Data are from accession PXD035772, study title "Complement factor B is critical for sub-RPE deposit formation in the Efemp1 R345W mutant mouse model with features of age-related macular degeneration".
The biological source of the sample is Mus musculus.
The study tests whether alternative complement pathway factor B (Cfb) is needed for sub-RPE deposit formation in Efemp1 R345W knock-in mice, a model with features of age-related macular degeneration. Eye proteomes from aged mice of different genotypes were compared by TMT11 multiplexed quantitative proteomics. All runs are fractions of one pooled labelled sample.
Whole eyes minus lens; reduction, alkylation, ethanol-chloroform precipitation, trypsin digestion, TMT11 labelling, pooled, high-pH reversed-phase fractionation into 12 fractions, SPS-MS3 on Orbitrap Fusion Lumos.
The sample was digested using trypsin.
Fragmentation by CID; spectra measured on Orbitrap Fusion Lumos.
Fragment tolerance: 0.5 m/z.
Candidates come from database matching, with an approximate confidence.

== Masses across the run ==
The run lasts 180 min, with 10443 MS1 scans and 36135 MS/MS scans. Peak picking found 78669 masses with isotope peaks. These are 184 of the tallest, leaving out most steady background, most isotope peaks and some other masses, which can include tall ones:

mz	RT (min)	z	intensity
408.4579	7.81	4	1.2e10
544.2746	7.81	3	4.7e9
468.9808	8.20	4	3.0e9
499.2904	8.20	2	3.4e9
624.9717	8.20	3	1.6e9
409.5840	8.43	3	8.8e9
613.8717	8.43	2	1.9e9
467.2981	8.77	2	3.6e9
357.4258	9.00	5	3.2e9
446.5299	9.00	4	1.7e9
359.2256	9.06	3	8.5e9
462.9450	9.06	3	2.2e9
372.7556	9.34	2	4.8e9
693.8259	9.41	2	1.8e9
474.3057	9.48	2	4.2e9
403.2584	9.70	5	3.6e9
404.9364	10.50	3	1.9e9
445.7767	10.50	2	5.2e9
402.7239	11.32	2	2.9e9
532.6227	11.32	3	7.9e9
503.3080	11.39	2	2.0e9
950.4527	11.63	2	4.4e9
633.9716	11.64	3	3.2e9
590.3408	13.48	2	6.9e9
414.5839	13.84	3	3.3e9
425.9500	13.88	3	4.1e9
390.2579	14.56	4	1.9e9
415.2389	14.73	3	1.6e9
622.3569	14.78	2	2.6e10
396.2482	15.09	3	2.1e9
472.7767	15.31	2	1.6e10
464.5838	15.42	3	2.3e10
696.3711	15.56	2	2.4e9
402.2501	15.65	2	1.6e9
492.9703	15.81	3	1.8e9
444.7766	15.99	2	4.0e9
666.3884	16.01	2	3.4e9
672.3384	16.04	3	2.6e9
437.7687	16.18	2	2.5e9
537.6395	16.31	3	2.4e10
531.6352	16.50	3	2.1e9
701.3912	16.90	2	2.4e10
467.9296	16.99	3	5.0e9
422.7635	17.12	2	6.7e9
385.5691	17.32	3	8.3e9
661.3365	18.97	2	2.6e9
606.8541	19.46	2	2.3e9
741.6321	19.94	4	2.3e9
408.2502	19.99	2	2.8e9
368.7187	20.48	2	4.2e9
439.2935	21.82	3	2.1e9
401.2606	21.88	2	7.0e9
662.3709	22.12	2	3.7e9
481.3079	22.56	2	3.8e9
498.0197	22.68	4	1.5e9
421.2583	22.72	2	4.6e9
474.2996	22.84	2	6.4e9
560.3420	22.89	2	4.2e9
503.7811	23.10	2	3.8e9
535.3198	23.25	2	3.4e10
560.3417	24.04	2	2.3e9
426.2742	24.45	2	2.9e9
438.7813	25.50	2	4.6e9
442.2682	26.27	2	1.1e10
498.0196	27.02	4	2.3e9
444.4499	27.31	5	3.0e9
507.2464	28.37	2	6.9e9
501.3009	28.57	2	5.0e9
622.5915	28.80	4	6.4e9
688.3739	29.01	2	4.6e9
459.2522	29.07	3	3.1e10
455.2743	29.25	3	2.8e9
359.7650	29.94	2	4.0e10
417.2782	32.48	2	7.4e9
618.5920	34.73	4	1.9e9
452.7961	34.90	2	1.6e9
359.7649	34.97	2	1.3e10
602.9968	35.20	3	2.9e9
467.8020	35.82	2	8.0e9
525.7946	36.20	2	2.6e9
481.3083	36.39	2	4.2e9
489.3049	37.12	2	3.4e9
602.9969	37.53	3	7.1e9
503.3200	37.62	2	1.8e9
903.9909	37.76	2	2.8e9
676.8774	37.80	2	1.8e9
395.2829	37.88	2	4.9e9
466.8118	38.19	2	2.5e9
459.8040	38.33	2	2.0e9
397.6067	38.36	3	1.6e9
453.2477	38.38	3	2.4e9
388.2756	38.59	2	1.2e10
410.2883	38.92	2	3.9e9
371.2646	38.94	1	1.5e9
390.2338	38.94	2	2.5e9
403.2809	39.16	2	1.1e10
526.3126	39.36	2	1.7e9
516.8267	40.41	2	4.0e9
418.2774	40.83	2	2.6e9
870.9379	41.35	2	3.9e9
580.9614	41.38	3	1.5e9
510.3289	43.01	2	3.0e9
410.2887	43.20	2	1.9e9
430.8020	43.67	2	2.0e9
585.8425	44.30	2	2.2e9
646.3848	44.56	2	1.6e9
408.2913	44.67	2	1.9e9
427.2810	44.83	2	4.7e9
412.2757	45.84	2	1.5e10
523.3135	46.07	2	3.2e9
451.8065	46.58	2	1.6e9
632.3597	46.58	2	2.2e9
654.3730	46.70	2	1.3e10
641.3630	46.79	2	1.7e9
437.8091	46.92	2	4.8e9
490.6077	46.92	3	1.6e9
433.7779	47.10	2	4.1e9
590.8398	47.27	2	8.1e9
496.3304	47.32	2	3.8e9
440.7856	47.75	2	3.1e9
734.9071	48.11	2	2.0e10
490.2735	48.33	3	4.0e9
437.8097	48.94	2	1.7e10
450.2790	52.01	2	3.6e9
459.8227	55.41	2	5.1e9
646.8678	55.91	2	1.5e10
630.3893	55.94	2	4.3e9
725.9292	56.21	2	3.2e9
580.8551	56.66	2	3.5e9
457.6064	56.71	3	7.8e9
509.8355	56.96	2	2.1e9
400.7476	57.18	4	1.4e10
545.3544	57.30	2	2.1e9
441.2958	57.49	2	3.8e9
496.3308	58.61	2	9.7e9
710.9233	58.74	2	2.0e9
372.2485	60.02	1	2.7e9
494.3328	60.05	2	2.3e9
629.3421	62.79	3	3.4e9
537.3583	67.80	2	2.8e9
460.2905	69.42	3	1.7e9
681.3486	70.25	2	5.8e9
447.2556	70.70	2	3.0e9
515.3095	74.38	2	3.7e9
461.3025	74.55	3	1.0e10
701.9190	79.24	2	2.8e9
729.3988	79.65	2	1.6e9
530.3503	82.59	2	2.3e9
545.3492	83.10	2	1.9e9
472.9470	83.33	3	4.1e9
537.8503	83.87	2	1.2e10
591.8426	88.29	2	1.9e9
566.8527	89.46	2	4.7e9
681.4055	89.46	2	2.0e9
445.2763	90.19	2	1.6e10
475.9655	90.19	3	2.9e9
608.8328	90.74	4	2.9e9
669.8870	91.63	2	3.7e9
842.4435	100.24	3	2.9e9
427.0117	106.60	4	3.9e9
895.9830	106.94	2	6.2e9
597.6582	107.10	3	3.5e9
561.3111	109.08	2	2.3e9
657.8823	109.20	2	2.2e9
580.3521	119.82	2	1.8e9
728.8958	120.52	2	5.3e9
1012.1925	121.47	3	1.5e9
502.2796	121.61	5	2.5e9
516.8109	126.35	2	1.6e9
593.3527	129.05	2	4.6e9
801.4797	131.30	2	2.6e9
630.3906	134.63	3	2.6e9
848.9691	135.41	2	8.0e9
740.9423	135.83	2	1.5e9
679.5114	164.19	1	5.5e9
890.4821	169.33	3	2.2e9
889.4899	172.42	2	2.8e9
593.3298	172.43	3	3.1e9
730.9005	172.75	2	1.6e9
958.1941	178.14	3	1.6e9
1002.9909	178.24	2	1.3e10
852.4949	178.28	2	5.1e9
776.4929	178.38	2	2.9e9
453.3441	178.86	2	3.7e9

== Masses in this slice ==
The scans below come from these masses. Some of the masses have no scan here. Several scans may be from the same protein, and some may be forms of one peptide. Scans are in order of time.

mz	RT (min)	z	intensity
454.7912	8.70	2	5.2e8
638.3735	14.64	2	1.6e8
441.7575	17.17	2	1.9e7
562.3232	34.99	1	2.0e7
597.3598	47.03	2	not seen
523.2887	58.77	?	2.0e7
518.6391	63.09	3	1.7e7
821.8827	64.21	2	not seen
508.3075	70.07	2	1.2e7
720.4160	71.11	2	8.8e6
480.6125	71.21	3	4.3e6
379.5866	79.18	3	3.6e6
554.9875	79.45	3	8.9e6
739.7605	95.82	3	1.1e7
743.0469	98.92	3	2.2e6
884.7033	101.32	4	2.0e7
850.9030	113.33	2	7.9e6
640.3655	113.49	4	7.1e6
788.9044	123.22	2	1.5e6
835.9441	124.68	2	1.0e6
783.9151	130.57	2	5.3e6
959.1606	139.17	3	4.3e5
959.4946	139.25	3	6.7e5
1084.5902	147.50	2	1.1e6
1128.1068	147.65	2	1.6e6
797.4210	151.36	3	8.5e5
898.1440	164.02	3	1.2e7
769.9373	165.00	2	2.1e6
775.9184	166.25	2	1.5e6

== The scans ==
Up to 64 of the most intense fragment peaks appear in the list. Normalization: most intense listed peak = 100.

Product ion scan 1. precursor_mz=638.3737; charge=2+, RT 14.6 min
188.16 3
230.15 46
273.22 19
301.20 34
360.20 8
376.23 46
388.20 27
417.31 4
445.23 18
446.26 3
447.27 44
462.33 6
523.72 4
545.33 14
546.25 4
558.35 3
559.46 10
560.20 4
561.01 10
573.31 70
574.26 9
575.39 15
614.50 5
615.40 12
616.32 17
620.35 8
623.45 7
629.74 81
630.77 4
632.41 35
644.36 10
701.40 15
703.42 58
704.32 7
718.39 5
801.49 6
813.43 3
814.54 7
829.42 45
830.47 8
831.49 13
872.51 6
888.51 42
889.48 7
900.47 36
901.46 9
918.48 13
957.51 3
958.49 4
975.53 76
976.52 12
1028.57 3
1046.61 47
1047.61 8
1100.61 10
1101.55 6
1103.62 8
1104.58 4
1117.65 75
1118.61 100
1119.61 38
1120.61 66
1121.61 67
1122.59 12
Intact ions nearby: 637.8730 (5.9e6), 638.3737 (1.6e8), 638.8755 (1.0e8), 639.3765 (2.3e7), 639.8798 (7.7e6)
ID: (tmt)-ASGQAGQAK(tmt) (0.99)
Fragment assignments: a1 at 273.22 | b1 at 301.20 | a2 at 360.20 | y1 at 376.23 | b2 at 388.20 | a3 at 417.31 | b3 at 445.23 | b3+i at 446.26 | y2 at 447.27 | a4 at 545.33 | y3-NH3 at 558.35 | b4 at 573.31 | b4+i at 574.26 | y3 at 575.39 | y4-NH3 at 615.40 | a5 at 616.32 | precursor-H2O²⁺ at 629.74 | y4 at 632.41 | b5 at 644.36 | b6 at 701.40 | y5 at 703.42 | y5+i at 704.32 | a7 at 801.49 | y6-H2O at 813.43 | y6-NH3 at 814.54 | b7 at 829.42 | b7+i at 830.47 | y6 at 831.49 | a8 at 872.51 | y7 at 888.51 | y7+i at 889.48 | b8 at 900.47 | b8+i at 901.46 | y8-H2O at 957.51 | y8-NH3 at 958.49 | y8 at 975.53 | y8+i at 976.52

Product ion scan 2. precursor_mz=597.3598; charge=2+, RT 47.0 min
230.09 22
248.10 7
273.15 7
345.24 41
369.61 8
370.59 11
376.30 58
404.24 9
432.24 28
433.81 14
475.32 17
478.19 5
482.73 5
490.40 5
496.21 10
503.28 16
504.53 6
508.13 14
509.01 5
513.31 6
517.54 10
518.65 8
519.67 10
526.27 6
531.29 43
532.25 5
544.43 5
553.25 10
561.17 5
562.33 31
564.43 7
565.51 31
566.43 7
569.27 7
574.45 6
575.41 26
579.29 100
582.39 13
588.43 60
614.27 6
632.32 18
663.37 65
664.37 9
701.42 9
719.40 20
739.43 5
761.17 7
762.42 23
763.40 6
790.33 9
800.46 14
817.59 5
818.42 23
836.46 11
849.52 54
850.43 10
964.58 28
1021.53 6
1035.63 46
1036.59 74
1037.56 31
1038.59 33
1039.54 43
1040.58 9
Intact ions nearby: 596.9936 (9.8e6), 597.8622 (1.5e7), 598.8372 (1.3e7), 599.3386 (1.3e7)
ID: (tmt)-DSVTSVK(tmt) (0.99)
Fragment assignments: b1 at 345.24 | y1 at 376.30 | a2 at 404.24 | b2 at 432.24 | y2 at 475.32 | a3 at 503.28 | b3-H2O at 513.31 | b3 at 531.29 | b3+i at 532.25 | y3-H2O at 544.43 | y3 at 562.33 | precursor-H2O²⁺ at 588.43 | b4-H2O at 614.27 | b4 at 632.32 | y4 at 663.37 | y4+i at 664.37 | b5-H2O at 701.42 | b5 at 719.40 | y5 at 762.42 | y5+i at 763.40 | b6-H2O at 800.46 | b6 at 818.42 | y6 at 849.52 | y6+i at 850.43

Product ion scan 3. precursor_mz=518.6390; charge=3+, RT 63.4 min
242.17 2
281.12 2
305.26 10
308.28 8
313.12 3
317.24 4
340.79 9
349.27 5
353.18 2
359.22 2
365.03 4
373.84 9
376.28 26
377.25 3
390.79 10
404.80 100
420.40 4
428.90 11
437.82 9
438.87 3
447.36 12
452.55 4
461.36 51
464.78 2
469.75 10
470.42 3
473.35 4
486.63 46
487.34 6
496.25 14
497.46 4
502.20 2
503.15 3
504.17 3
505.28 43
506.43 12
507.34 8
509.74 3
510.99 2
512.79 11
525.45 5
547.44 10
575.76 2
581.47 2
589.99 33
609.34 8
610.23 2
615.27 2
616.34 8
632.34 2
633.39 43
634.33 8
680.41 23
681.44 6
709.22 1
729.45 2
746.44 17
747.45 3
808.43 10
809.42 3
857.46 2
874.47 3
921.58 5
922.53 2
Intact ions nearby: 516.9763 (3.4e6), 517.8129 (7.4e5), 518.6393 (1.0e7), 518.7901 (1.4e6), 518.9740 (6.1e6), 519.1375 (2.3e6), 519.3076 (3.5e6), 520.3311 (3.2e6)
ID: (tmt)-EHLAQLQEK(tmt) (0.99)
Fragment assignments: b3²⁺ at 305.26 | y3²⁺ at 317.24 | b4²⁺ at 340.79 | y4²⁺ at 373.84 | y1 at 376.28 | y1+i at 377.25 | b5²⁺ at 404.80 | y5-H2O²⁺ at 428.90 | y5²⁺ at 437.82 | b6²⁺ at 461.36 | y6²⁺ at 473.35 | y2-H2O at 487.34 | b2 at 496.25 | y2 at 505.28 | y2+i at 506.43 | precursor-H2O³⁺ at 512.79 | b7²⁺ at 525.45 | b8²⁺ at 589.99 | b3 at 609.34 | b3+i at 610.23 | y3-NH3 at 616.34 | y3 at 633.39 | y3+i at 634.33 | b4 at 680.41 | b4+i at 681.44 | y4-NH3 at 729.45 | y4 at 746.44 | y4+i at 747.45 | b5 at 808.43 | b5+i at 809.42 | y5 at 874.47 | b6 at 921.58 | b6+i at 922.53

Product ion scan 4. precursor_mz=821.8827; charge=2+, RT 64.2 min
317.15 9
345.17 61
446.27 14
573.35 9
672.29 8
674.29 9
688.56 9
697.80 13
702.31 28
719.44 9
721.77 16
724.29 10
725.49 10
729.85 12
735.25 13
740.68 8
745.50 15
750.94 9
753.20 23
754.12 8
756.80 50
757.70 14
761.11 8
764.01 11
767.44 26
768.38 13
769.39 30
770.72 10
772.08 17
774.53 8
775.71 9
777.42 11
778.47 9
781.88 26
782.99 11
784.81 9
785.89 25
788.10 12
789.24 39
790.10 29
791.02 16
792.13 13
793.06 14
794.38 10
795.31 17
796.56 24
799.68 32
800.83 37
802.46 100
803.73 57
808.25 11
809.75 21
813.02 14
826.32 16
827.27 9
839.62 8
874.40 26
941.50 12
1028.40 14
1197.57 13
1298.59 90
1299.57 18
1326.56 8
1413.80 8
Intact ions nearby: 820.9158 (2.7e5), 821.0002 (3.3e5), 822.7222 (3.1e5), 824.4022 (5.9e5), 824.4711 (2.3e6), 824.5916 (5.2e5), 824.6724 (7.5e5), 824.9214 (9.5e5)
ID: (tmt)-DPMEDGPPEEAAR (0.99)
Fragment assignments: y3 or a1 at 317.15 | b1 at 345.17 | y4 at 446.27 | b3 at 573.35 | y6 at 672.29 | a4 at 674.29 | b4 at 702.31 | y7 at 769.39 | precursor-H2O²⁺ at 813.02 | y8 at 826.32 | y8+i at 827.27 | b6 at 874.40 | y9 at 941.50 | b9 at 1197.57 | y12 at 1298.59 | y12+i at 1299.57 | b10 at 1326.56

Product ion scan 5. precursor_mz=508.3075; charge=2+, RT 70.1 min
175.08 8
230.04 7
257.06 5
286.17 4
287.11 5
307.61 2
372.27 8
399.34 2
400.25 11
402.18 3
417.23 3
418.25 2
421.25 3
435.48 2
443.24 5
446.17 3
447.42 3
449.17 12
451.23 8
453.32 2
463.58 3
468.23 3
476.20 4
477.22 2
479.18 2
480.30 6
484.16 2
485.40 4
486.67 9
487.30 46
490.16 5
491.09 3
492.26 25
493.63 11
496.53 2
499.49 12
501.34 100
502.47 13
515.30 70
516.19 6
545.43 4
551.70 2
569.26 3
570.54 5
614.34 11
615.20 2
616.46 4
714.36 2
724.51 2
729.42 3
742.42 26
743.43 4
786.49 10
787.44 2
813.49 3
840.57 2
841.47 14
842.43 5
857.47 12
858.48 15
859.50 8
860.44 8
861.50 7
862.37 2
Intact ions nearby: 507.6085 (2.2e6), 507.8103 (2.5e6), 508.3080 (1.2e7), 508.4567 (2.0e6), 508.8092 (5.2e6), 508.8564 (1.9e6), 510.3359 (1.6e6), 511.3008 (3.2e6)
ID: (tmt)-GLDVQVR (0.99)
Fragment assignments: y1 at 175.08 | b1 at 287.11 | a2 at 372.27 | b2 at 400.25 | y3 at 402.18 | a3 at 487.30 | precursor-H2O²⁺ at 499.49 | y4 at 501.34 | y4+i at 502.47 | b3 at 515.30 | b3+i at 516.19 | b4 at 614.34 | b4+i at 615.20 | a5 at 714.36 | y6 at 729.42 | b5 at 742.42 | b5+i at 743.43 | a6 at 813.49 | b6 at 841.47 | b6+i at 842.43

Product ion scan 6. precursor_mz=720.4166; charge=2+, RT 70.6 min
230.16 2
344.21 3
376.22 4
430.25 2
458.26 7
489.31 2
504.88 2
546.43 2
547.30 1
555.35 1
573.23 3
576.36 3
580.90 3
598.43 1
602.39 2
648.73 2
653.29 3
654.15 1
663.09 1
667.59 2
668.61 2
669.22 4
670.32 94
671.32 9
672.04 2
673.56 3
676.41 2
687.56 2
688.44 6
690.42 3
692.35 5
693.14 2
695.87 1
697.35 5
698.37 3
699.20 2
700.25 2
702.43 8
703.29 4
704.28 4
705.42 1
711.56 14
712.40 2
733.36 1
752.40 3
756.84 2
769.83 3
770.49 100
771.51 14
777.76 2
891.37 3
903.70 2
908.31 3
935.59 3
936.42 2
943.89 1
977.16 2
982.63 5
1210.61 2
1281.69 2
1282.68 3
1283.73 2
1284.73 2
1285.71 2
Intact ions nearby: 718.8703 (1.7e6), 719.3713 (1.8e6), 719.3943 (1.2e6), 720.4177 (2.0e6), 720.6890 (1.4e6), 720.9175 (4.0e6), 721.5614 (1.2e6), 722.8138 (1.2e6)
ID: (tmt)-NNPDPPSLK(tmt) (0.99)
Fragment assignments: b1 at 344.21 | y1 at 376.22 | b2 at 458.26 | y2 at 489.31 | b3 at 555.35 | y3 at 576.36 | b4-NH3 at 653.29 | b4-NH3+i at 654.15 | b4 at 670.32 | b4+i at 671.32 | y4 at 673.56 | precursor-H2O²⁺ at 711.56 | y5-H2O at 752.40 | y5 at 770.49 | y5+i at 771.51 | y7 at 982.63

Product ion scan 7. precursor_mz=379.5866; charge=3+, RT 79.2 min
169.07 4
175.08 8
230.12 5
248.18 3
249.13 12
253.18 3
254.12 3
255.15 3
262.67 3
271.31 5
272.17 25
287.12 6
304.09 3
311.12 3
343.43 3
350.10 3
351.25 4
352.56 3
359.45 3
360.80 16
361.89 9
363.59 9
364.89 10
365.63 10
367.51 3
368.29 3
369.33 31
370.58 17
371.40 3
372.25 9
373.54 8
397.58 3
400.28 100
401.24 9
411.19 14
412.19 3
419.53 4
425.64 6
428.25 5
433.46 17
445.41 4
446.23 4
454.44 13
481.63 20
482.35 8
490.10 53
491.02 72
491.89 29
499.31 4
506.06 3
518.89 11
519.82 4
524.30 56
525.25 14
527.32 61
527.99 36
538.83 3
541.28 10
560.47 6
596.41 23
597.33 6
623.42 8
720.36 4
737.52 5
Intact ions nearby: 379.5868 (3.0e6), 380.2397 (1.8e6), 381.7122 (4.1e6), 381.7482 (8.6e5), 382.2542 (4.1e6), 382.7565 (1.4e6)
ID: (tmt)-GIPVLRPR (0.99)
Fragment assignments: y1 at 175.08 | y4²⁺ at 271.31 | y2 at 272.17 | b1 at 287.12 | y6²⁺ at 369.33 | a2 at 372.25 | b2 at 400.28 | b2+i at 401.24 | y3-NH3 at 411.19 | y3-NH3+i at 412.19 | y3 at 428.25 | b6²⁺ at 433.46 | b7²⁺ at 481.63 | y4 at 541.28 | b4 at 596.41 | b4+i at 597.33 | y5-NH3 at 623.42 | y6 at 737.52

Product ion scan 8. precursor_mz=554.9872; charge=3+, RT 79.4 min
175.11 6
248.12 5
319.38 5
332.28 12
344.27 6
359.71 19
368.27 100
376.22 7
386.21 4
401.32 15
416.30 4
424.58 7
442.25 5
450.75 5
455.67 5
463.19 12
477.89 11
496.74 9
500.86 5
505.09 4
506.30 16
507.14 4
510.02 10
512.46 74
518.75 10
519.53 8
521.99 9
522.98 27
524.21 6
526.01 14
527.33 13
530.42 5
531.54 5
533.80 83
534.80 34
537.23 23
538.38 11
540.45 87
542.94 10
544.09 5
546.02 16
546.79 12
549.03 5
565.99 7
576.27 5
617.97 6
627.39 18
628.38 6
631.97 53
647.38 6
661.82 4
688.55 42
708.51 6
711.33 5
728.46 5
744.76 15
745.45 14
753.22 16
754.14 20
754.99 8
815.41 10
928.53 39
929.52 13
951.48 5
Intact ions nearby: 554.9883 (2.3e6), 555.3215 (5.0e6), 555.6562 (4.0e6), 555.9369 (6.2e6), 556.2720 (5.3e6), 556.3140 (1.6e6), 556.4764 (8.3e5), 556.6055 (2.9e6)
ID: (tmt)-RHPDLSTPELLR (0.99)
Fragment assignments: y1 at 175.11 | b4²⁺ at 368.27 | b1 at 386.21 | y3 at 401.32 | b2-NH3 at 506.30 | b2-NH3+i at 507.14 | b7-H2O²⁺ at 510.02 | b7²⁺ at 518.75 | y4 at 530.42 | y5 at 627.39 | y5+i at 628.38 | b9²⁺ at 631.97 | b10²⁺ at 688.55 | y6 at 728.46 | b11²⁺ at 744.76 | y7 at 815.41 | y8 at 928.53 | y8+i at 929.52

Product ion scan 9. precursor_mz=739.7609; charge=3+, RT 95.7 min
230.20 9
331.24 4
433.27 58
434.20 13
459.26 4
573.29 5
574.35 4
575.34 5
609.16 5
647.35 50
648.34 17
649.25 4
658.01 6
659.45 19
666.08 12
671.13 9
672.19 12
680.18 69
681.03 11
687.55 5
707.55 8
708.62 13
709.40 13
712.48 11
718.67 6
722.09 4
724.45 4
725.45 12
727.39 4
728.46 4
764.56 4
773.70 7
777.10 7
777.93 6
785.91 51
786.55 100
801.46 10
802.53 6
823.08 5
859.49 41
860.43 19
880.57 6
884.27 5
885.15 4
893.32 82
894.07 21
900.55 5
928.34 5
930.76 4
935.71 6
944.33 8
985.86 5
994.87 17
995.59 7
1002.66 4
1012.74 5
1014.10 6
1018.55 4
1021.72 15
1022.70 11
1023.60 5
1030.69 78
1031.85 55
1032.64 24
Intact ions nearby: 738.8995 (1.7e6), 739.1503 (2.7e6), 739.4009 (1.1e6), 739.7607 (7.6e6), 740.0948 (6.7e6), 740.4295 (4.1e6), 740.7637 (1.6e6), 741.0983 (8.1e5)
ID: (tmt)-TQNVEVTK(tmt)PDVDGK(tmt) (0.99)
Fragment assignments: b2²⁺ at 230.20 | b1 at 331.24 | y2 at 433.27 | y2+i at 434.20 | b2 at 459.26 | b3 at 573.29 | y4 at 647.35 | y4+i at 648.34 | y8²⁺ at 659.45 | b8-H2O²⁺ at 671.13 | b4 at 672.19 | b8²⁺ at 680.18 | y9²⁺ at 709.40 | b9²⁺ at 728.46 | b10²⁺ at 785.91 | b5 at 801.46 | b5+i at 802.53 | y11²⁺ at 823.08 | y6 at 859.49 | y6+i at 860.43 | b12²⁺ at 893.32 | b6 at 900.55

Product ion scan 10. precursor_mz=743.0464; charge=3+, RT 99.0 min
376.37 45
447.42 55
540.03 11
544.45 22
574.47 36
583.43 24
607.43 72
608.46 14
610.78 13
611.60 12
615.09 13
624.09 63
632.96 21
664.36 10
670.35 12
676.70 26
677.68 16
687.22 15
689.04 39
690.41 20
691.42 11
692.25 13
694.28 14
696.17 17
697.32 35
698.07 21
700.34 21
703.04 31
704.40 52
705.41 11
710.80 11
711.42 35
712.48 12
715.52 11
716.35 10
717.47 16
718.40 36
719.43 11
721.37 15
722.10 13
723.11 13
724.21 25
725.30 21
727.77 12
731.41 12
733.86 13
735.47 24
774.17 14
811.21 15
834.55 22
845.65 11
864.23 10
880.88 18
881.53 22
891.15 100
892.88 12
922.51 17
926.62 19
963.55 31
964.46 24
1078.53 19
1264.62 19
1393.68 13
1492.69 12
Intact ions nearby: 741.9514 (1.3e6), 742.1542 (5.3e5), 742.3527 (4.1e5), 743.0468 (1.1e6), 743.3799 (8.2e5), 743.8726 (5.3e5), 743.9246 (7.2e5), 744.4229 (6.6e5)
ID: (tmt)-SQVC(cam)PYNSVEVQC(cam)AK(tmt) (0.99)
Fragment assignments: y1 at 376.37 | y2 at 447.42 | b7²⁺ at 540.03 | b3 at 544.45 | b8-H2O²⁺ at 574.47 | b8²⁺ at 583.43 | y3 at 607.43 | y3+i at 608.46 | b10²⁺ at 697.32 | b4 at 704.40 | b4+i at 705.41 | y4-H2O at 717.47 | y4 at 735.47 | b12²⁺ at 811.21 | y5 at 834.55 | b13²⁺ at 891.15 | b14²⁺ at 926.62 | y6 at 963.55 | b7 at 1078.53 | b9 at 1264.62 | b10 at 1393.68 | b11 at 1492.69

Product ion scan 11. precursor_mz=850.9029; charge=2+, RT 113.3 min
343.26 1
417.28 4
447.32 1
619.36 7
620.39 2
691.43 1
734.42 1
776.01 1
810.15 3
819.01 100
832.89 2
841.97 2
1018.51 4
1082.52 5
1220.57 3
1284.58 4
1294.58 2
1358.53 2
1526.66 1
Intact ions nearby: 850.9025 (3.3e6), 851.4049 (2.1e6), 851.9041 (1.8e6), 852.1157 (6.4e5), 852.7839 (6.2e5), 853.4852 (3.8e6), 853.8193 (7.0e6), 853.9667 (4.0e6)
ID: (tmt)-ISW(kyn)AM(ox)EDSDLER (0.85)
Fragment assignments: b1 at 343.26 | y3 at 417.28 | y5 at 619.36 | b3 at 620.39 | b4 at 691.43 | precursor-H2O²⁺ at 841.97 | b7 at 1082.52 | b9 at 1284.58 | y11 at 1358.53 | b11 at 1526.66

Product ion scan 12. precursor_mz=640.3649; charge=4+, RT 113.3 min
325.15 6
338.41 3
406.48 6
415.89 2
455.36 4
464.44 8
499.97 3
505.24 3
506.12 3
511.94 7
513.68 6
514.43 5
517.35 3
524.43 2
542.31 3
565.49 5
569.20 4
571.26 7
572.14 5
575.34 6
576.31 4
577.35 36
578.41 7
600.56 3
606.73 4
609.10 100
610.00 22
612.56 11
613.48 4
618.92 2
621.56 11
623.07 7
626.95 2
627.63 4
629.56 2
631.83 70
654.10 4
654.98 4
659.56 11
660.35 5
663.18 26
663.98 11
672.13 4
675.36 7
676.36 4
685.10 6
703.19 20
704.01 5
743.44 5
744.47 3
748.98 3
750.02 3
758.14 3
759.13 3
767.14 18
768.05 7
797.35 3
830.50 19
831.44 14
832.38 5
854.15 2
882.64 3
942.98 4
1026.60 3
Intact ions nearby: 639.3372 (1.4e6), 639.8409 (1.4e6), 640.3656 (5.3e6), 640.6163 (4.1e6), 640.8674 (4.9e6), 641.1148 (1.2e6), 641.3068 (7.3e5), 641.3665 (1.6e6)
ID: (tmt)-PFTPASPVQSTPSK(tmt)PSDK(tmt) (0.99)
Fragment assignments: b3 at 575.34 | y12³⁺ at 577.35 | y7²⁺ at 609.10 | b10-H2O²⁺ at 612.56 | b10²⁺ at 621.56 | y8²⁺ at 659.56 | b11-H2O²⁺ at 663.18 | y4 at 675.36 | y4+i at 676.36 | y9²⁺ at 703.19 | b5 at 743.44 | y10²⁺ at 767.14 | b6 at 830.50 | b8 at 1026.60

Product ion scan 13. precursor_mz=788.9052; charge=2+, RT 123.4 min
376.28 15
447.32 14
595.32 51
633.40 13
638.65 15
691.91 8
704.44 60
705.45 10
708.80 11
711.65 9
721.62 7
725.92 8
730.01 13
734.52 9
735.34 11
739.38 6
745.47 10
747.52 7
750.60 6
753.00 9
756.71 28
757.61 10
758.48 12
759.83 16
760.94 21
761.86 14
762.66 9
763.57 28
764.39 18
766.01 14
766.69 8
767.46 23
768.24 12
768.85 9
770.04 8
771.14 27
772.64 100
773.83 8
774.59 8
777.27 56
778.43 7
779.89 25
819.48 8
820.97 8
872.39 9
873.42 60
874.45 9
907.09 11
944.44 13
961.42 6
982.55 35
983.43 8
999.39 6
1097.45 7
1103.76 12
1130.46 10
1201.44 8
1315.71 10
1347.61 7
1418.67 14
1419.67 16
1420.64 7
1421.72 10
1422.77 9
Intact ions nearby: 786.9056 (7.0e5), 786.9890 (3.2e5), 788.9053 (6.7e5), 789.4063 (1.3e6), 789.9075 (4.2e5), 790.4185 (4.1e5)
ID: (tmt)-SYDYDAWAK(tmt) (0.99)
Fragment assignments: y1 at 376.28 | y2 at 447.32 | b3 at 595.32 | y3 at 633.40 | y4 at 704.44 | y4+i at 705.45 | b4 at 758.48 | precursor-H2O²⁺ at 779.89 | y5 at 819.48 | b5 at 873.42 | b5+i at 874.45 | b6 at 944.44 | y6 at 982.55 | y6+i at 983.43 | y7 at 1097.45 | b7 at 1130.46 | b8 at 1201.44

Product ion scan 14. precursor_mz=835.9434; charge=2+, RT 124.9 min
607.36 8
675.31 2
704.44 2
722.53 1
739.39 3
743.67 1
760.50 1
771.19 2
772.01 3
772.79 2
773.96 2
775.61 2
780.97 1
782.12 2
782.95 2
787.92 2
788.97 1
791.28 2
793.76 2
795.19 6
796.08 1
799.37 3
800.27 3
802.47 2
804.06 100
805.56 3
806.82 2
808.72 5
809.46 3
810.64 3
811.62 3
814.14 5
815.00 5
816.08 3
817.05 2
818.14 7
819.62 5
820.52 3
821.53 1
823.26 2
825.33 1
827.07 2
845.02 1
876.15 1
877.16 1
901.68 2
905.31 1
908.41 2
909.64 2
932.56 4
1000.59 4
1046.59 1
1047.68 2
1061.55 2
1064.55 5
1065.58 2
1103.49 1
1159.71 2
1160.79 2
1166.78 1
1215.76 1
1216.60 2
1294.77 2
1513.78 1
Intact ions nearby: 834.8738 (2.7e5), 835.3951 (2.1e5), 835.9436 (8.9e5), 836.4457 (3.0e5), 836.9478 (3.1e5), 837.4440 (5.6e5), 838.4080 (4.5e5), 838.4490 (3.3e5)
ID: (tmt)-M(ox)FTNPLDSSGK(tmt) (0.60)
Fragment assignments: y4 or b3-H2O at 607.36 | b4 at 739.39 | precursor-H2O²⁺ at 827.07 | b7 at 1064.55 | b7+i at 1065.58

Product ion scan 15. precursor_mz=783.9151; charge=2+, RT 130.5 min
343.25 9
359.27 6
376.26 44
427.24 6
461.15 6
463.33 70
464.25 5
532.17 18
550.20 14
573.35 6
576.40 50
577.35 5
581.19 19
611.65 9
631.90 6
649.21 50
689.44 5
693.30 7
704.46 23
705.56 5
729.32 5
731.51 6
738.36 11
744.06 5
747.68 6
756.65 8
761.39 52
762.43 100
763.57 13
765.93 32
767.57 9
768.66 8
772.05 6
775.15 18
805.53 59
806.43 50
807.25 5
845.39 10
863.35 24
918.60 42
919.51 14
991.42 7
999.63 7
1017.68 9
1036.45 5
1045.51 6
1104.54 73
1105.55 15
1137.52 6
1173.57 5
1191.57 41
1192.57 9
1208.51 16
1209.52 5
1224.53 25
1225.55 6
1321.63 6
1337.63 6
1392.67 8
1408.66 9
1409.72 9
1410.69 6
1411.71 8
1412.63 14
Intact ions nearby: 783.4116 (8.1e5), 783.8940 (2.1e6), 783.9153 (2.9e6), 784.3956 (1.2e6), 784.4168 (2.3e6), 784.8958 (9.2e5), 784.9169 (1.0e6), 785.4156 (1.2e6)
ID: (ac)-M(ox)DSSAVITQISK(tmt) (0.99)
Fragment assignments: y1-NH3 at 359.27 | y1 at 376.26 | b4-H2O at 461.15 | y2 at 463.33 | y2+i at 464.25 | b5-H2O at 532.17 | b5 at 550.20 | y3 at 576.40 | y3+i at 577.35 | y10²⁺ at 631.90 | b6 at 649.21 | y11²⁺ at 689.44 | y4 at 704.46 | y4+i at 705.56 | b7 at 762.43 | b7+i at 763.57 | precursor-H2O²⁺ at 775.15 | y5 at 805.53 | b8-H2O at 845.39 | b8 at 863.35 | y6 at 918.60 | y6+i at 919.51 | b9 at 991.42 | y7-H2O at 999.63 | y7 at 1017.68 | b10 at 1104.54 | b10+i at 1105.55 | b11-H2O at 1173.57 | b11 at 1191.57 | b11+i at 1192.57

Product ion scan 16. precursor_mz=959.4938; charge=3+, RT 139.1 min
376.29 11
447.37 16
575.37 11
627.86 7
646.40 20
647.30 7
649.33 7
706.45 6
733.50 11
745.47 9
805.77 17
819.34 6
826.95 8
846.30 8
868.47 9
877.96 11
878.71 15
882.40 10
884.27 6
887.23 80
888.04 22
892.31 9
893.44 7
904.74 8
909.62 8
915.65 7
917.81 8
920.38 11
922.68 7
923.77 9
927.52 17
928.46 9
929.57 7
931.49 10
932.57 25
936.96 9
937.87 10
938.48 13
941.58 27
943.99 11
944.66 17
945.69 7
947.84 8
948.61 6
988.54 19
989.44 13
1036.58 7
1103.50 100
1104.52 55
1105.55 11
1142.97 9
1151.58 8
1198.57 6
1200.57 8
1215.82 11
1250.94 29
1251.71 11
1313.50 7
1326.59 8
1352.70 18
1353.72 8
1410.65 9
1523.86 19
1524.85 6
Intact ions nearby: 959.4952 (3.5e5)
ID: (tmt)-QC(cam)QISAADPPLLSNDSGM(ox)VAQAK(tmt) isolated at M+1 (0.99)
Fragment assignments: y1 at 376.29 | y2 at 447.37 | y3 at 575.37 | y4 at 646.40 | y4+i at 647.30 | b10²⁺ at 649.33 | y12²⁺ at 733.50 | y5 at 745.47 | y15-H2O²⁺ at 877.96 | y15²⁺ at 887.23 | b15²⁺ at 920.38 | y7-H2O at 931.49 | y7-NH3 at 932.57 | y16²⁺ at 944.66 | b7 at 988.54 | b7+i at 989.44 | y8 at 1036.58 | b8 at 1103.50 | b8+i at 1104.52 | y9 at 1151.58 | b9 at 1200.57 | b22²⁺ or y22-H2O²⁺ at 1250.94 | y11 at 1352.70 | y11+i at 1353.72 | b11 at 1410.65 | b12 at 1523.86 | b12+i at 1524.85

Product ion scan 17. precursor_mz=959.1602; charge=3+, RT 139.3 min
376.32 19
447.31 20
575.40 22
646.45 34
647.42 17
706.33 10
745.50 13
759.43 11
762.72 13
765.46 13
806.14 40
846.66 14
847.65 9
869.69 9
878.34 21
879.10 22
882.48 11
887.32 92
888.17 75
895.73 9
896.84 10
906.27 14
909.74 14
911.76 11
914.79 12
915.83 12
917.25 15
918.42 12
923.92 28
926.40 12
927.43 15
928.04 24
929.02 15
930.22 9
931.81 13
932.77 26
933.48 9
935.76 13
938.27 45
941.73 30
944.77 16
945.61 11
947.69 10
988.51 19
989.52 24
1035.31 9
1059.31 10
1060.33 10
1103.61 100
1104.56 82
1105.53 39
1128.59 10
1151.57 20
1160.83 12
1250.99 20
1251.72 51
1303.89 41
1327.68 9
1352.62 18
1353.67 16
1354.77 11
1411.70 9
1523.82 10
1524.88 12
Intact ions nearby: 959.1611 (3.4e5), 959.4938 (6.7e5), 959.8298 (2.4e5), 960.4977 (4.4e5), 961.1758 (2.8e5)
ID: (tmt)-QC(cam)QISAADPPLLSNDSGM(ox)VAQAK(tmt) (0.99)
Fragment assignments: y1 at 376.32 | y2 at 447.31 | y3 at 575.40 | y4 at 646.45 | y4+i at 647.42 | y5 at 745.50 | b4 at 759.43 | b12²⁺ at 762.72 | b13²⁺ at 806.14 | y15²⁺ at 887.32 | y16²⁺ at 944.77 | b7 at 988.51 | y19²⁺ at 1059.31 | b8 at 1103.61 | b8+i at 1104.56 | y11 at 1352.62 | y11+i at 1353.67 | b12 at 1523.82

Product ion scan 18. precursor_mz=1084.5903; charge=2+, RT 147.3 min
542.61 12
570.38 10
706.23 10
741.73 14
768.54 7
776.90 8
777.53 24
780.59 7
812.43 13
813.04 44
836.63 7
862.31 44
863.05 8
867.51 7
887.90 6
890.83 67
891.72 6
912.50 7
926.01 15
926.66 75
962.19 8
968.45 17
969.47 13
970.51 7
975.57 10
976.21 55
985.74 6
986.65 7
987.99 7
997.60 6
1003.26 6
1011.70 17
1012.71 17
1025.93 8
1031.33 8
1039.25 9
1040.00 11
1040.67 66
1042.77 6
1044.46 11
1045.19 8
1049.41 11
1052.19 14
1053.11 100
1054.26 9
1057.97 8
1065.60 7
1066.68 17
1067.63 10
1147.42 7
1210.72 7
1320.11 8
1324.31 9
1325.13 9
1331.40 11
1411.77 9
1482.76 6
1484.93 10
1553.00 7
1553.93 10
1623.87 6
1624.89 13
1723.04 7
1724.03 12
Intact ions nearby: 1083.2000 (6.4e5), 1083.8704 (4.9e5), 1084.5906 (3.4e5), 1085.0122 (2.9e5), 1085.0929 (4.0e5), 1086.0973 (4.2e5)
ID: (tmt)-RLAPITSDPTEAAAVGAVEA (0.99)
Fragment assignments: b3 at 570.38 | b13²⁺ at 776.90 | b5 at 780.59 | b14²⁺ at 812.43 | b15²⁺ at 862.31 | b16²⁺ at 890.83 | b17²⁺ at 926.01 | b7 at 968.45 | b7+i at 969.47 | b18²⁺ at 975.57 | b8-H2O at 1065.60 | b8-NH3 at 1066.68 | b8-NH3+i at 1067.63 | b13 at 1553.00 | b14 at 1623.87 | b15 at 1723.04

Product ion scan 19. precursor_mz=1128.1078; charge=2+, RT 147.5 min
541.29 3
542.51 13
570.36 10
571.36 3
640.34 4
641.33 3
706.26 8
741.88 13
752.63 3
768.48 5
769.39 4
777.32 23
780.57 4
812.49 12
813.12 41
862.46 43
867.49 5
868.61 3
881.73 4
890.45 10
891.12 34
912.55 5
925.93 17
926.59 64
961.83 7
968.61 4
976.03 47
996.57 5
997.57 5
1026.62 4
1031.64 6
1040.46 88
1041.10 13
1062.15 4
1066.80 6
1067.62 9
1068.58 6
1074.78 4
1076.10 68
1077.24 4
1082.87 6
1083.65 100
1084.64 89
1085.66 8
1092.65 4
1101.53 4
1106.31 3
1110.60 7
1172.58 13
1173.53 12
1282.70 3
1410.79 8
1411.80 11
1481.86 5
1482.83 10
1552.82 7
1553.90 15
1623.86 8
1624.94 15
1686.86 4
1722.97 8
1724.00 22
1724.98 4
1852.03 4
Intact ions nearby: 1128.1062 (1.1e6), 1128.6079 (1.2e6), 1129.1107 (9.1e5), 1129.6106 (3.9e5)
Relative to scan 18, this peptide measures about 87.03 Da heavier. Shared peaks include that scan's b13²⁺, b14, b14²⁺, b15, b15²⁺, b16²⁺, b17²⁺ and b18²⁺.
ID: (tmt)-RLAPITSDPTEAAAVGAVEAS (0.99)
Fragment assignments: a3 at 542.51 | b3 at 570.36 | b3+i at 571.36 | b12²⁺ at 741.88 | a5 at 752.63 | b13²⁺ at 777.32 | b5 at 780.57 | b14²⁺ at 812.49 | b15²⁺ at 862.46 | b16²⁺ at 890.45 | b17²⁺ at 925.93 | b7 at 968.61 | b18²⁺ at 976.03 | b19²⁺ at 1040.46 | b8 at 1083.65 | y13 at 1172.58 | y13+i at 1173.53 | b11 at 1410.79 | b12 at 1481.86 | b13 at 1552.82 | b14 at 1623.86 | b15 at 1722.97 | y20-H2O at 1852.03

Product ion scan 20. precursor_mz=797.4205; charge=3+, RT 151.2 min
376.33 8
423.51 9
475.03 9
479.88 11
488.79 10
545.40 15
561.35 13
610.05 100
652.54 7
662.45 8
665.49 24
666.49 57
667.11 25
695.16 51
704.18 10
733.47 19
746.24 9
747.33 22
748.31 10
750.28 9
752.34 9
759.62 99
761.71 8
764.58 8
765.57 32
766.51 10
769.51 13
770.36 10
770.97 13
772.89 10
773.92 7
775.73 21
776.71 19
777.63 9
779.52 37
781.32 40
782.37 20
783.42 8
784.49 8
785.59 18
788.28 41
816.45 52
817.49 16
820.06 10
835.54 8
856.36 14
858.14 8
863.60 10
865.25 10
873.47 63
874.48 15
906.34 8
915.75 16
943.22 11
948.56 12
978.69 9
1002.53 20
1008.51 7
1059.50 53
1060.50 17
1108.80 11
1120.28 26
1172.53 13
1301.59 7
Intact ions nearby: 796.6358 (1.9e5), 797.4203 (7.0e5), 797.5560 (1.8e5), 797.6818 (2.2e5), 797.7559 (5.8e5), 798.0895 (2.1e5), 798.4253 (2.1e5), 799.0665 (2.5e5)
ID: (tmt)-QGHLPTILELGEGPGTGEEAR (0.99)
Fragment assignments: b7²⁺ at 488.79 | b8²⁺ at 545.40 | y5 at 561.35 | b9²⁺ at 610.05 | y6 at 662.45 | b4 at 665.49 | b10²⁺ at 666.49 | b11²⁺ at 695.16 | b12²⁺ at 759.62 | y15²⁺ at 764.58 | b13²⁺ at 788.28 | y8 at 816.45 | y8+i at 817.49 | a6 at 835.54 | y17²⁺ or b6 at 863.60 | b15²⁺ at 865.25 | y9 at 873.47 | y9+i at 874.48 | b16²⁺ at 915.75 | y10 at 1002.53 | y11 at 1059.50 | y11+i at 1060.50 | b20²⁺ at 1108.80 | y12 at 1172.53 | y13 at 1301.59

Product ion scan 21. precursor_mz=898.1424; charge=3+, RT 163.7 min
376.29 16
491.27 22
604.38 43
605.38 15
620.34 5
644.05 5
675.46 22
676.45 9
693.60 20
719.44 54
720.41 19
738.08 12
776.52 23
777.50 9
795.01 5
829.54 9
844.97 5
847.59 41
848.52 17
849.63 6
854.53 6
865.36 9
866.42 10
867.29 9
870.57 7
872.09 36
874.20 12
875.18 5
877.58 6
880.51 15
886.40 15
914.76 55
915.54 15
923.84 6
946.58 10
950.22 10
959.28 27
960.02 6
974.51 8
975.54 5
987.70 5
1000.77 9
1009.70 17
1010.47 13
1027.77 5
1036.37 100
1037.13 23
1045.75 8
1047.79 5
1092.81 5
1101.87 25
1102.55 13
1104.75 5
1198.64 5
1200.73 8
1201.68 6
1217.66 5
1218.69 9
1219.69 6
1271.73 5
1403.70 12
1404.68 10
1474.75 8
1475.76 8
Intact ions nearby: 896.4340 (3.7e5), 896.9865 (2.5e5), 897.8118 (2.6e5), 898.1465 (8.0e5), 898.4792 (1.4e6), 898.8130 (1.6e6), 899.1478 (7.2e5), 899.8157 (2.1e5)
ID: (tmt)-FQDVPSAGGESVAGGGTVATALDK(tmt) (0.99)
Fragment assignments: y1 at 376.29 | y2 at 491.27 | y3 at 604.38 | y3+i at 605.38 | b3 at 620.34 | y4 at 675.46 | y4+i at 676.45 | b12-H2O²⁺ at 693.60 | b4 at 719.44 | b4+i at 720.41 | b13²⁺ at 738.08 | y5 at 776.52 | y5+i at 777.50 | b15²⁺ at 795.01 | y6-H2O at 829.54 | y6 at 847.59 | y6+i at 848.52 | b17²⁺ at 874.20 | b6-NH3 or y18-H2O²⁺ at 886.40 | b18-H2O²⁺ at 914.76 | y7 at 946.58 | b19-H2O²⁺ at 950.22 | b19²⁺ at 959.28 | b7 at 974.51 | b7+i at 975.54 | y20²⁺ at 987.70 | b20-H2O²⁺ at 1000.77 | b20²⁺ at 1009.70 | y8 at 1047.79 | b22-H2O²⁺ at 1092.81 | b22²⁺ at 1101.87 | y9 at 1104.75 | y11-H2O at 1200.73 | b10 at 1217.66 | y11 at 1218.69 | y11+i at 1219.69 | y12-H2O at 1271.73 | b12 at 1403.70 | b12+i at 1404.68 | b13 at 1474.75 | y14 at 1475.76

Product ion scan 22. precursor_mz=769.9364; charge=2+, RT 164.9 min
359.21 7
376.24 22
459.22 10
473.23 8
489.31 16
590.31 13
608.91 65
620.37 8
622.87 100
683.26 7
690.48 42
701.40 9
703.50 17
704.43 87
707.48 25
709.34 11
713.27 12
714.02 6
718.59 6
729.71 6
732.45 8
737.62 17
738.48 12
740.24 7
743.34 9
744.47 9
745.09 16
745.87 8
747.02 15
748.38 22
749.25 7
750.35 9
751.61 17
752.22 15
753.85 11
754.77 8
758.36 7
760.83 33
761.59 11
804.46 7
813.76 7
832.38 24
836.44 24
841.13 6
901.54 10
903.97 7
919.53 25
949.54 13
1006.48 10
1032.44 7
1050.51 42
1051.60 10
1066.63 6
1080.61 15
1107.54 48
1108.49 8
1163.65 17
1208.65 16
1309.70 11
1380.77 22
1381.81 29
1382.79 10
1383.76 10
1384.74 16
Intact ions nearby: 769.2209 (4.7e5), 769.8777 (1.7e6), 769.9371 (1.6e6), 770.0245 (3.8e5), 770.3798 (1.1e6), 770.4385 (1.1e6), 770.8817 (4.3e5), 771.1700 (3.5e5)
ID: (tmt)-TQMLESMIK(tmt) (0.99)
Fragment assignments: y1-NH3 at 359.21 | y1 at 376.24 | b2 at 459.22 | y2 at 489.31 | b3 at 590.31 | y3 at 620.37 | b4 at 703.50 | y4 at 707.48 | precursor-H2O²⁺ at 760.83 | a5 at 804.46 | b5 at 832.38 | y5 at 836.44 | b6-H2O at 901.54 | b6 at 919.53 | y6 at 949.54 | b7-H2O at 1032.44 | b7 at 1050.51 | b7+i at 1051.60 | y7 at 1080.61 | b8 at 1163.65 | y8 at 1208.65

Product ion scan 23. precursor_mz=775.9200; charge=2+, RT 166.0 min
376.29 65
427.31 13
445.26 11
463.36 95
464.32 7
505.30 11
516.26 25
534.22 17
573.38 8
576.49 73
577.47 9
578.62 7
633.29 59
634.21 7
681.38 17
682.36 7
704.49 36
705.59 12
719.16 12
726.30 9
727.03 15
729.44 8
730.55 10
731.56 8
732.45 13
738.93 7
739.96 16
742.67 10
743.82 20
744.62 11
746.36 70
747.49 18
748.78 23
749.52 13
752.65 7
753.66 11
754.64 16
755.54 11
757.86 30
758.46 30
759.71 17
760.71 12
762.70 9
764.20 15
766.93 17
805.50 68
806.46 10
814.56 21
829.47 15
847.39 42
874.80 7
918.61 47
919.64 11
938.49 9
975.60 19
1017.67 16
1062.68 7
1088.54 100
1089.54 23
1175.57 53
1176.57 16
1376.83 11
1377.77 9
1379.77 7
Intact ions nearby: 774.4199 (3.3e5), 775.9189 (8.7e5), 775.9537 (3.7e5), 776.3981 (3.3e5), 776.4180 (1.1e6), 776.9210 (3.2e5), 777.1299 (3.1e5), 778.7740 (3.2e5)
Relative to scan 15, the neutral mass is about 15.99 Da lighter. Shared peaks include scan 15's y1, y2, y3, y4, y5, y6 and y7. Moved by the same mass: that scan's b5 to 534.22, b6 to 633.29, b7 to 746.36, b8 to 847.39, b9 to 975.60.
ID: (ac)-MDSSAVITQISK(tmt) (0.99)
Fragment assignments: y1 at 376.29 | b4-H2O or y2-H2O at 445.26 | y2 at 463.36 | y2+i at 464.32 | b5-H2O at 516.26 | b5 at 534.22 | y3 at 576.49 | y3+i at 577.47 | b6 at 633.29 | b6+i at 634.21 | y4 at 704.49 | y4+i at 705.59 | b7-NH3 at 729.44 | b7 at 746.36 | b7+i at 747.49 | precursor-H2O²⁺ at 766.93 | y5 at 805.50 | y5+i at 806.46 | b8-H2O at 829.47 | b8 at 847.39 | y6 at 918.61 | y6+i at 919.64 | b9 at 975.60 | y7 at 1017.67 | b10 at 1088.54 | b10+i at 1089.54 | b11 at 1175.57 | b11+i at 1176.57 | y11 at 1377.77

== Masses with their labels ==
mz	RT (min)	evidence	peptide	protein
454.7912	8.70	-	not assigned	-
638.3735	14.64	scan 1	(tmt)-ASGQAGQAK(tmt)	Mylk2
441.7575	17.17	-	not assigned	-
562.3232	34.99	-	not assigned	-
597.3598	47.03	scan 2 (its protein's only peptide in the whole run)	(tmt)-DSVTSVK(tmt)	Arl6 (rests on one peptide)
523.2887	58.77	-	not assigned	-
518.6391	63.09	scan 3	(tmt)-EHLAQLQEK(tmt)	Phyhip
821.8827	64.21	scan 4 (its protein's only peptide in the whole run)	(tmt)-DPMEDGPPEEAAR	Tmcc2 (rests on one peptide)
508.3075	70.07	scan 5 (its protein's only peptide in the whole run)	(tmt)-GLDVQVR	Tacstd2 (rests on one peptide)
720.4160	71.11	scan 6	(tmt)-NNPDPPSLK(tmt)	Mylk2
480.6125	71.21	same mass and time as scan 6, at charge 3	(tmt)-NNPDPPSLK(tmt)	Mylk2
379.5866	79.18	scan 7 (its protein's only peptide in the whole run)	(tmt)-GIPVLRPR	Mrm1 (rests on one peptide)
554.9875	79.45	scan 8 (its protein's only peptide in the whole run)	(tmt)-RHPDLSTPELLR	Afm (rests on one peptide)
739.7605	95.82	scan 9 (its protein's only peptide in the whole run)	(tmt)-TQNVEVTK(tmt)PDVDGK(tmt)	Cd2ap (rests on one peptide)
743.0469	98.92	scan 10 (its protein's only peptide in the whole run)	(tmt)-SQVC(cam)PYNSVEVQC(cam)AK(tmt)	Rp1 (rests on one peptide)
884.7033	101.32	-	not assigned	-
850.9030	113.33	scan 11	(tmt)-ISW(kyn)AM(ox)EDSDLER	Phyhip
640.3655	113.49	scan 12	(tmt)-PFTPASPVQSTPSK(tmt)PSDK(tmt)	Cast
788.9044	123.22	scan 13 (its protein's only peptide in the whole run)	(tmt)-SYDYDAWAK(tmt)	Rpap3 (rests on one peptide)
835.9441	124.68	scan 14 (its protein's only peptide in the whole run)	(tmt)-M(ox)FTNPLDSSGK(tmt) (uncertain)	Cmtr1, if the peptide is right (rests on one peptide)
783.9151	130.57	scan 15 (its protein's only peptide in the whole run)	(ac)-M(ox)DSSAVITQISK(tmt)	Ctdsp1 (rests on one peptide)
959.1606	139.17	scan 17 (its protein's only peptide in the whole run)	(tmt)-QC(cam)QISAADPPLLSNDSGM(ox)VAQAK(tmt)	Gprasp1 (rests on one peptide)
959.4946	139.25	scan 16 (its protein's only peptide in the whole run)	(tmt)-QC(cam)QISAADPPLLSNDSGM(ox)VAQAK(tmt) isolated at M+1	Gprasp1 (rests on one peptide)
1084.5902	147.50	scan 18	(tmt)-RLAPITSDPTEAAAVGAVEA	Pkm
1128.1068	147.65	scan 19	(tmt)-RLAPITSDPTEAAAVGAVEAS	Pkm
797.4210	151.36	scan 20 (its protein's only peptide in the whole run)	(tmt)-QGHLPTILELGEGPGTGEEAR	Lrrc75a (rests on one peptide)
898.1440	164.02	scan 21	(tmt)-FQDVPSAGGESVAGGGTVATALDK(tmt)	Cast
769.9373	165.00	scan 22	(tmt)-TQMLESMIK(tmt)	Pkm
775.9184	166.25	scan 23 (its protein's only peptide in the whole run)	(ac)-MDSSAVITQISK(tmt)	Ctdsp1 (rests on one peptide)

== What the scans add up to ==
- Scans 1 and 6: 2 peptides of Myosin light chain kinase 2, skeletal/cardiac muscle (Mylk2, Q8VCR8). These scans cover residues 61-69 and 228-236 of its 613 residues.
- Scans 3 and 11: 2 peptides of Phytanoyl-CoA hydroxylase-interacting protein (Phyhip, Q8K0S0). These scans cover residues 22-33 and 118-126 of its 330 residues.
- Scans 12 and 21: 2 peptides of Calpastatin (Cast, P51125). These scans cover residues 181-204 and 214-231 of its 788 residues.
- Scans 18, 19 and 22: 3 peptides of Pyruvate kinase PKM (Pkm, P52480). These scans cover residues 328-336 and 400-420 of its 531 residues.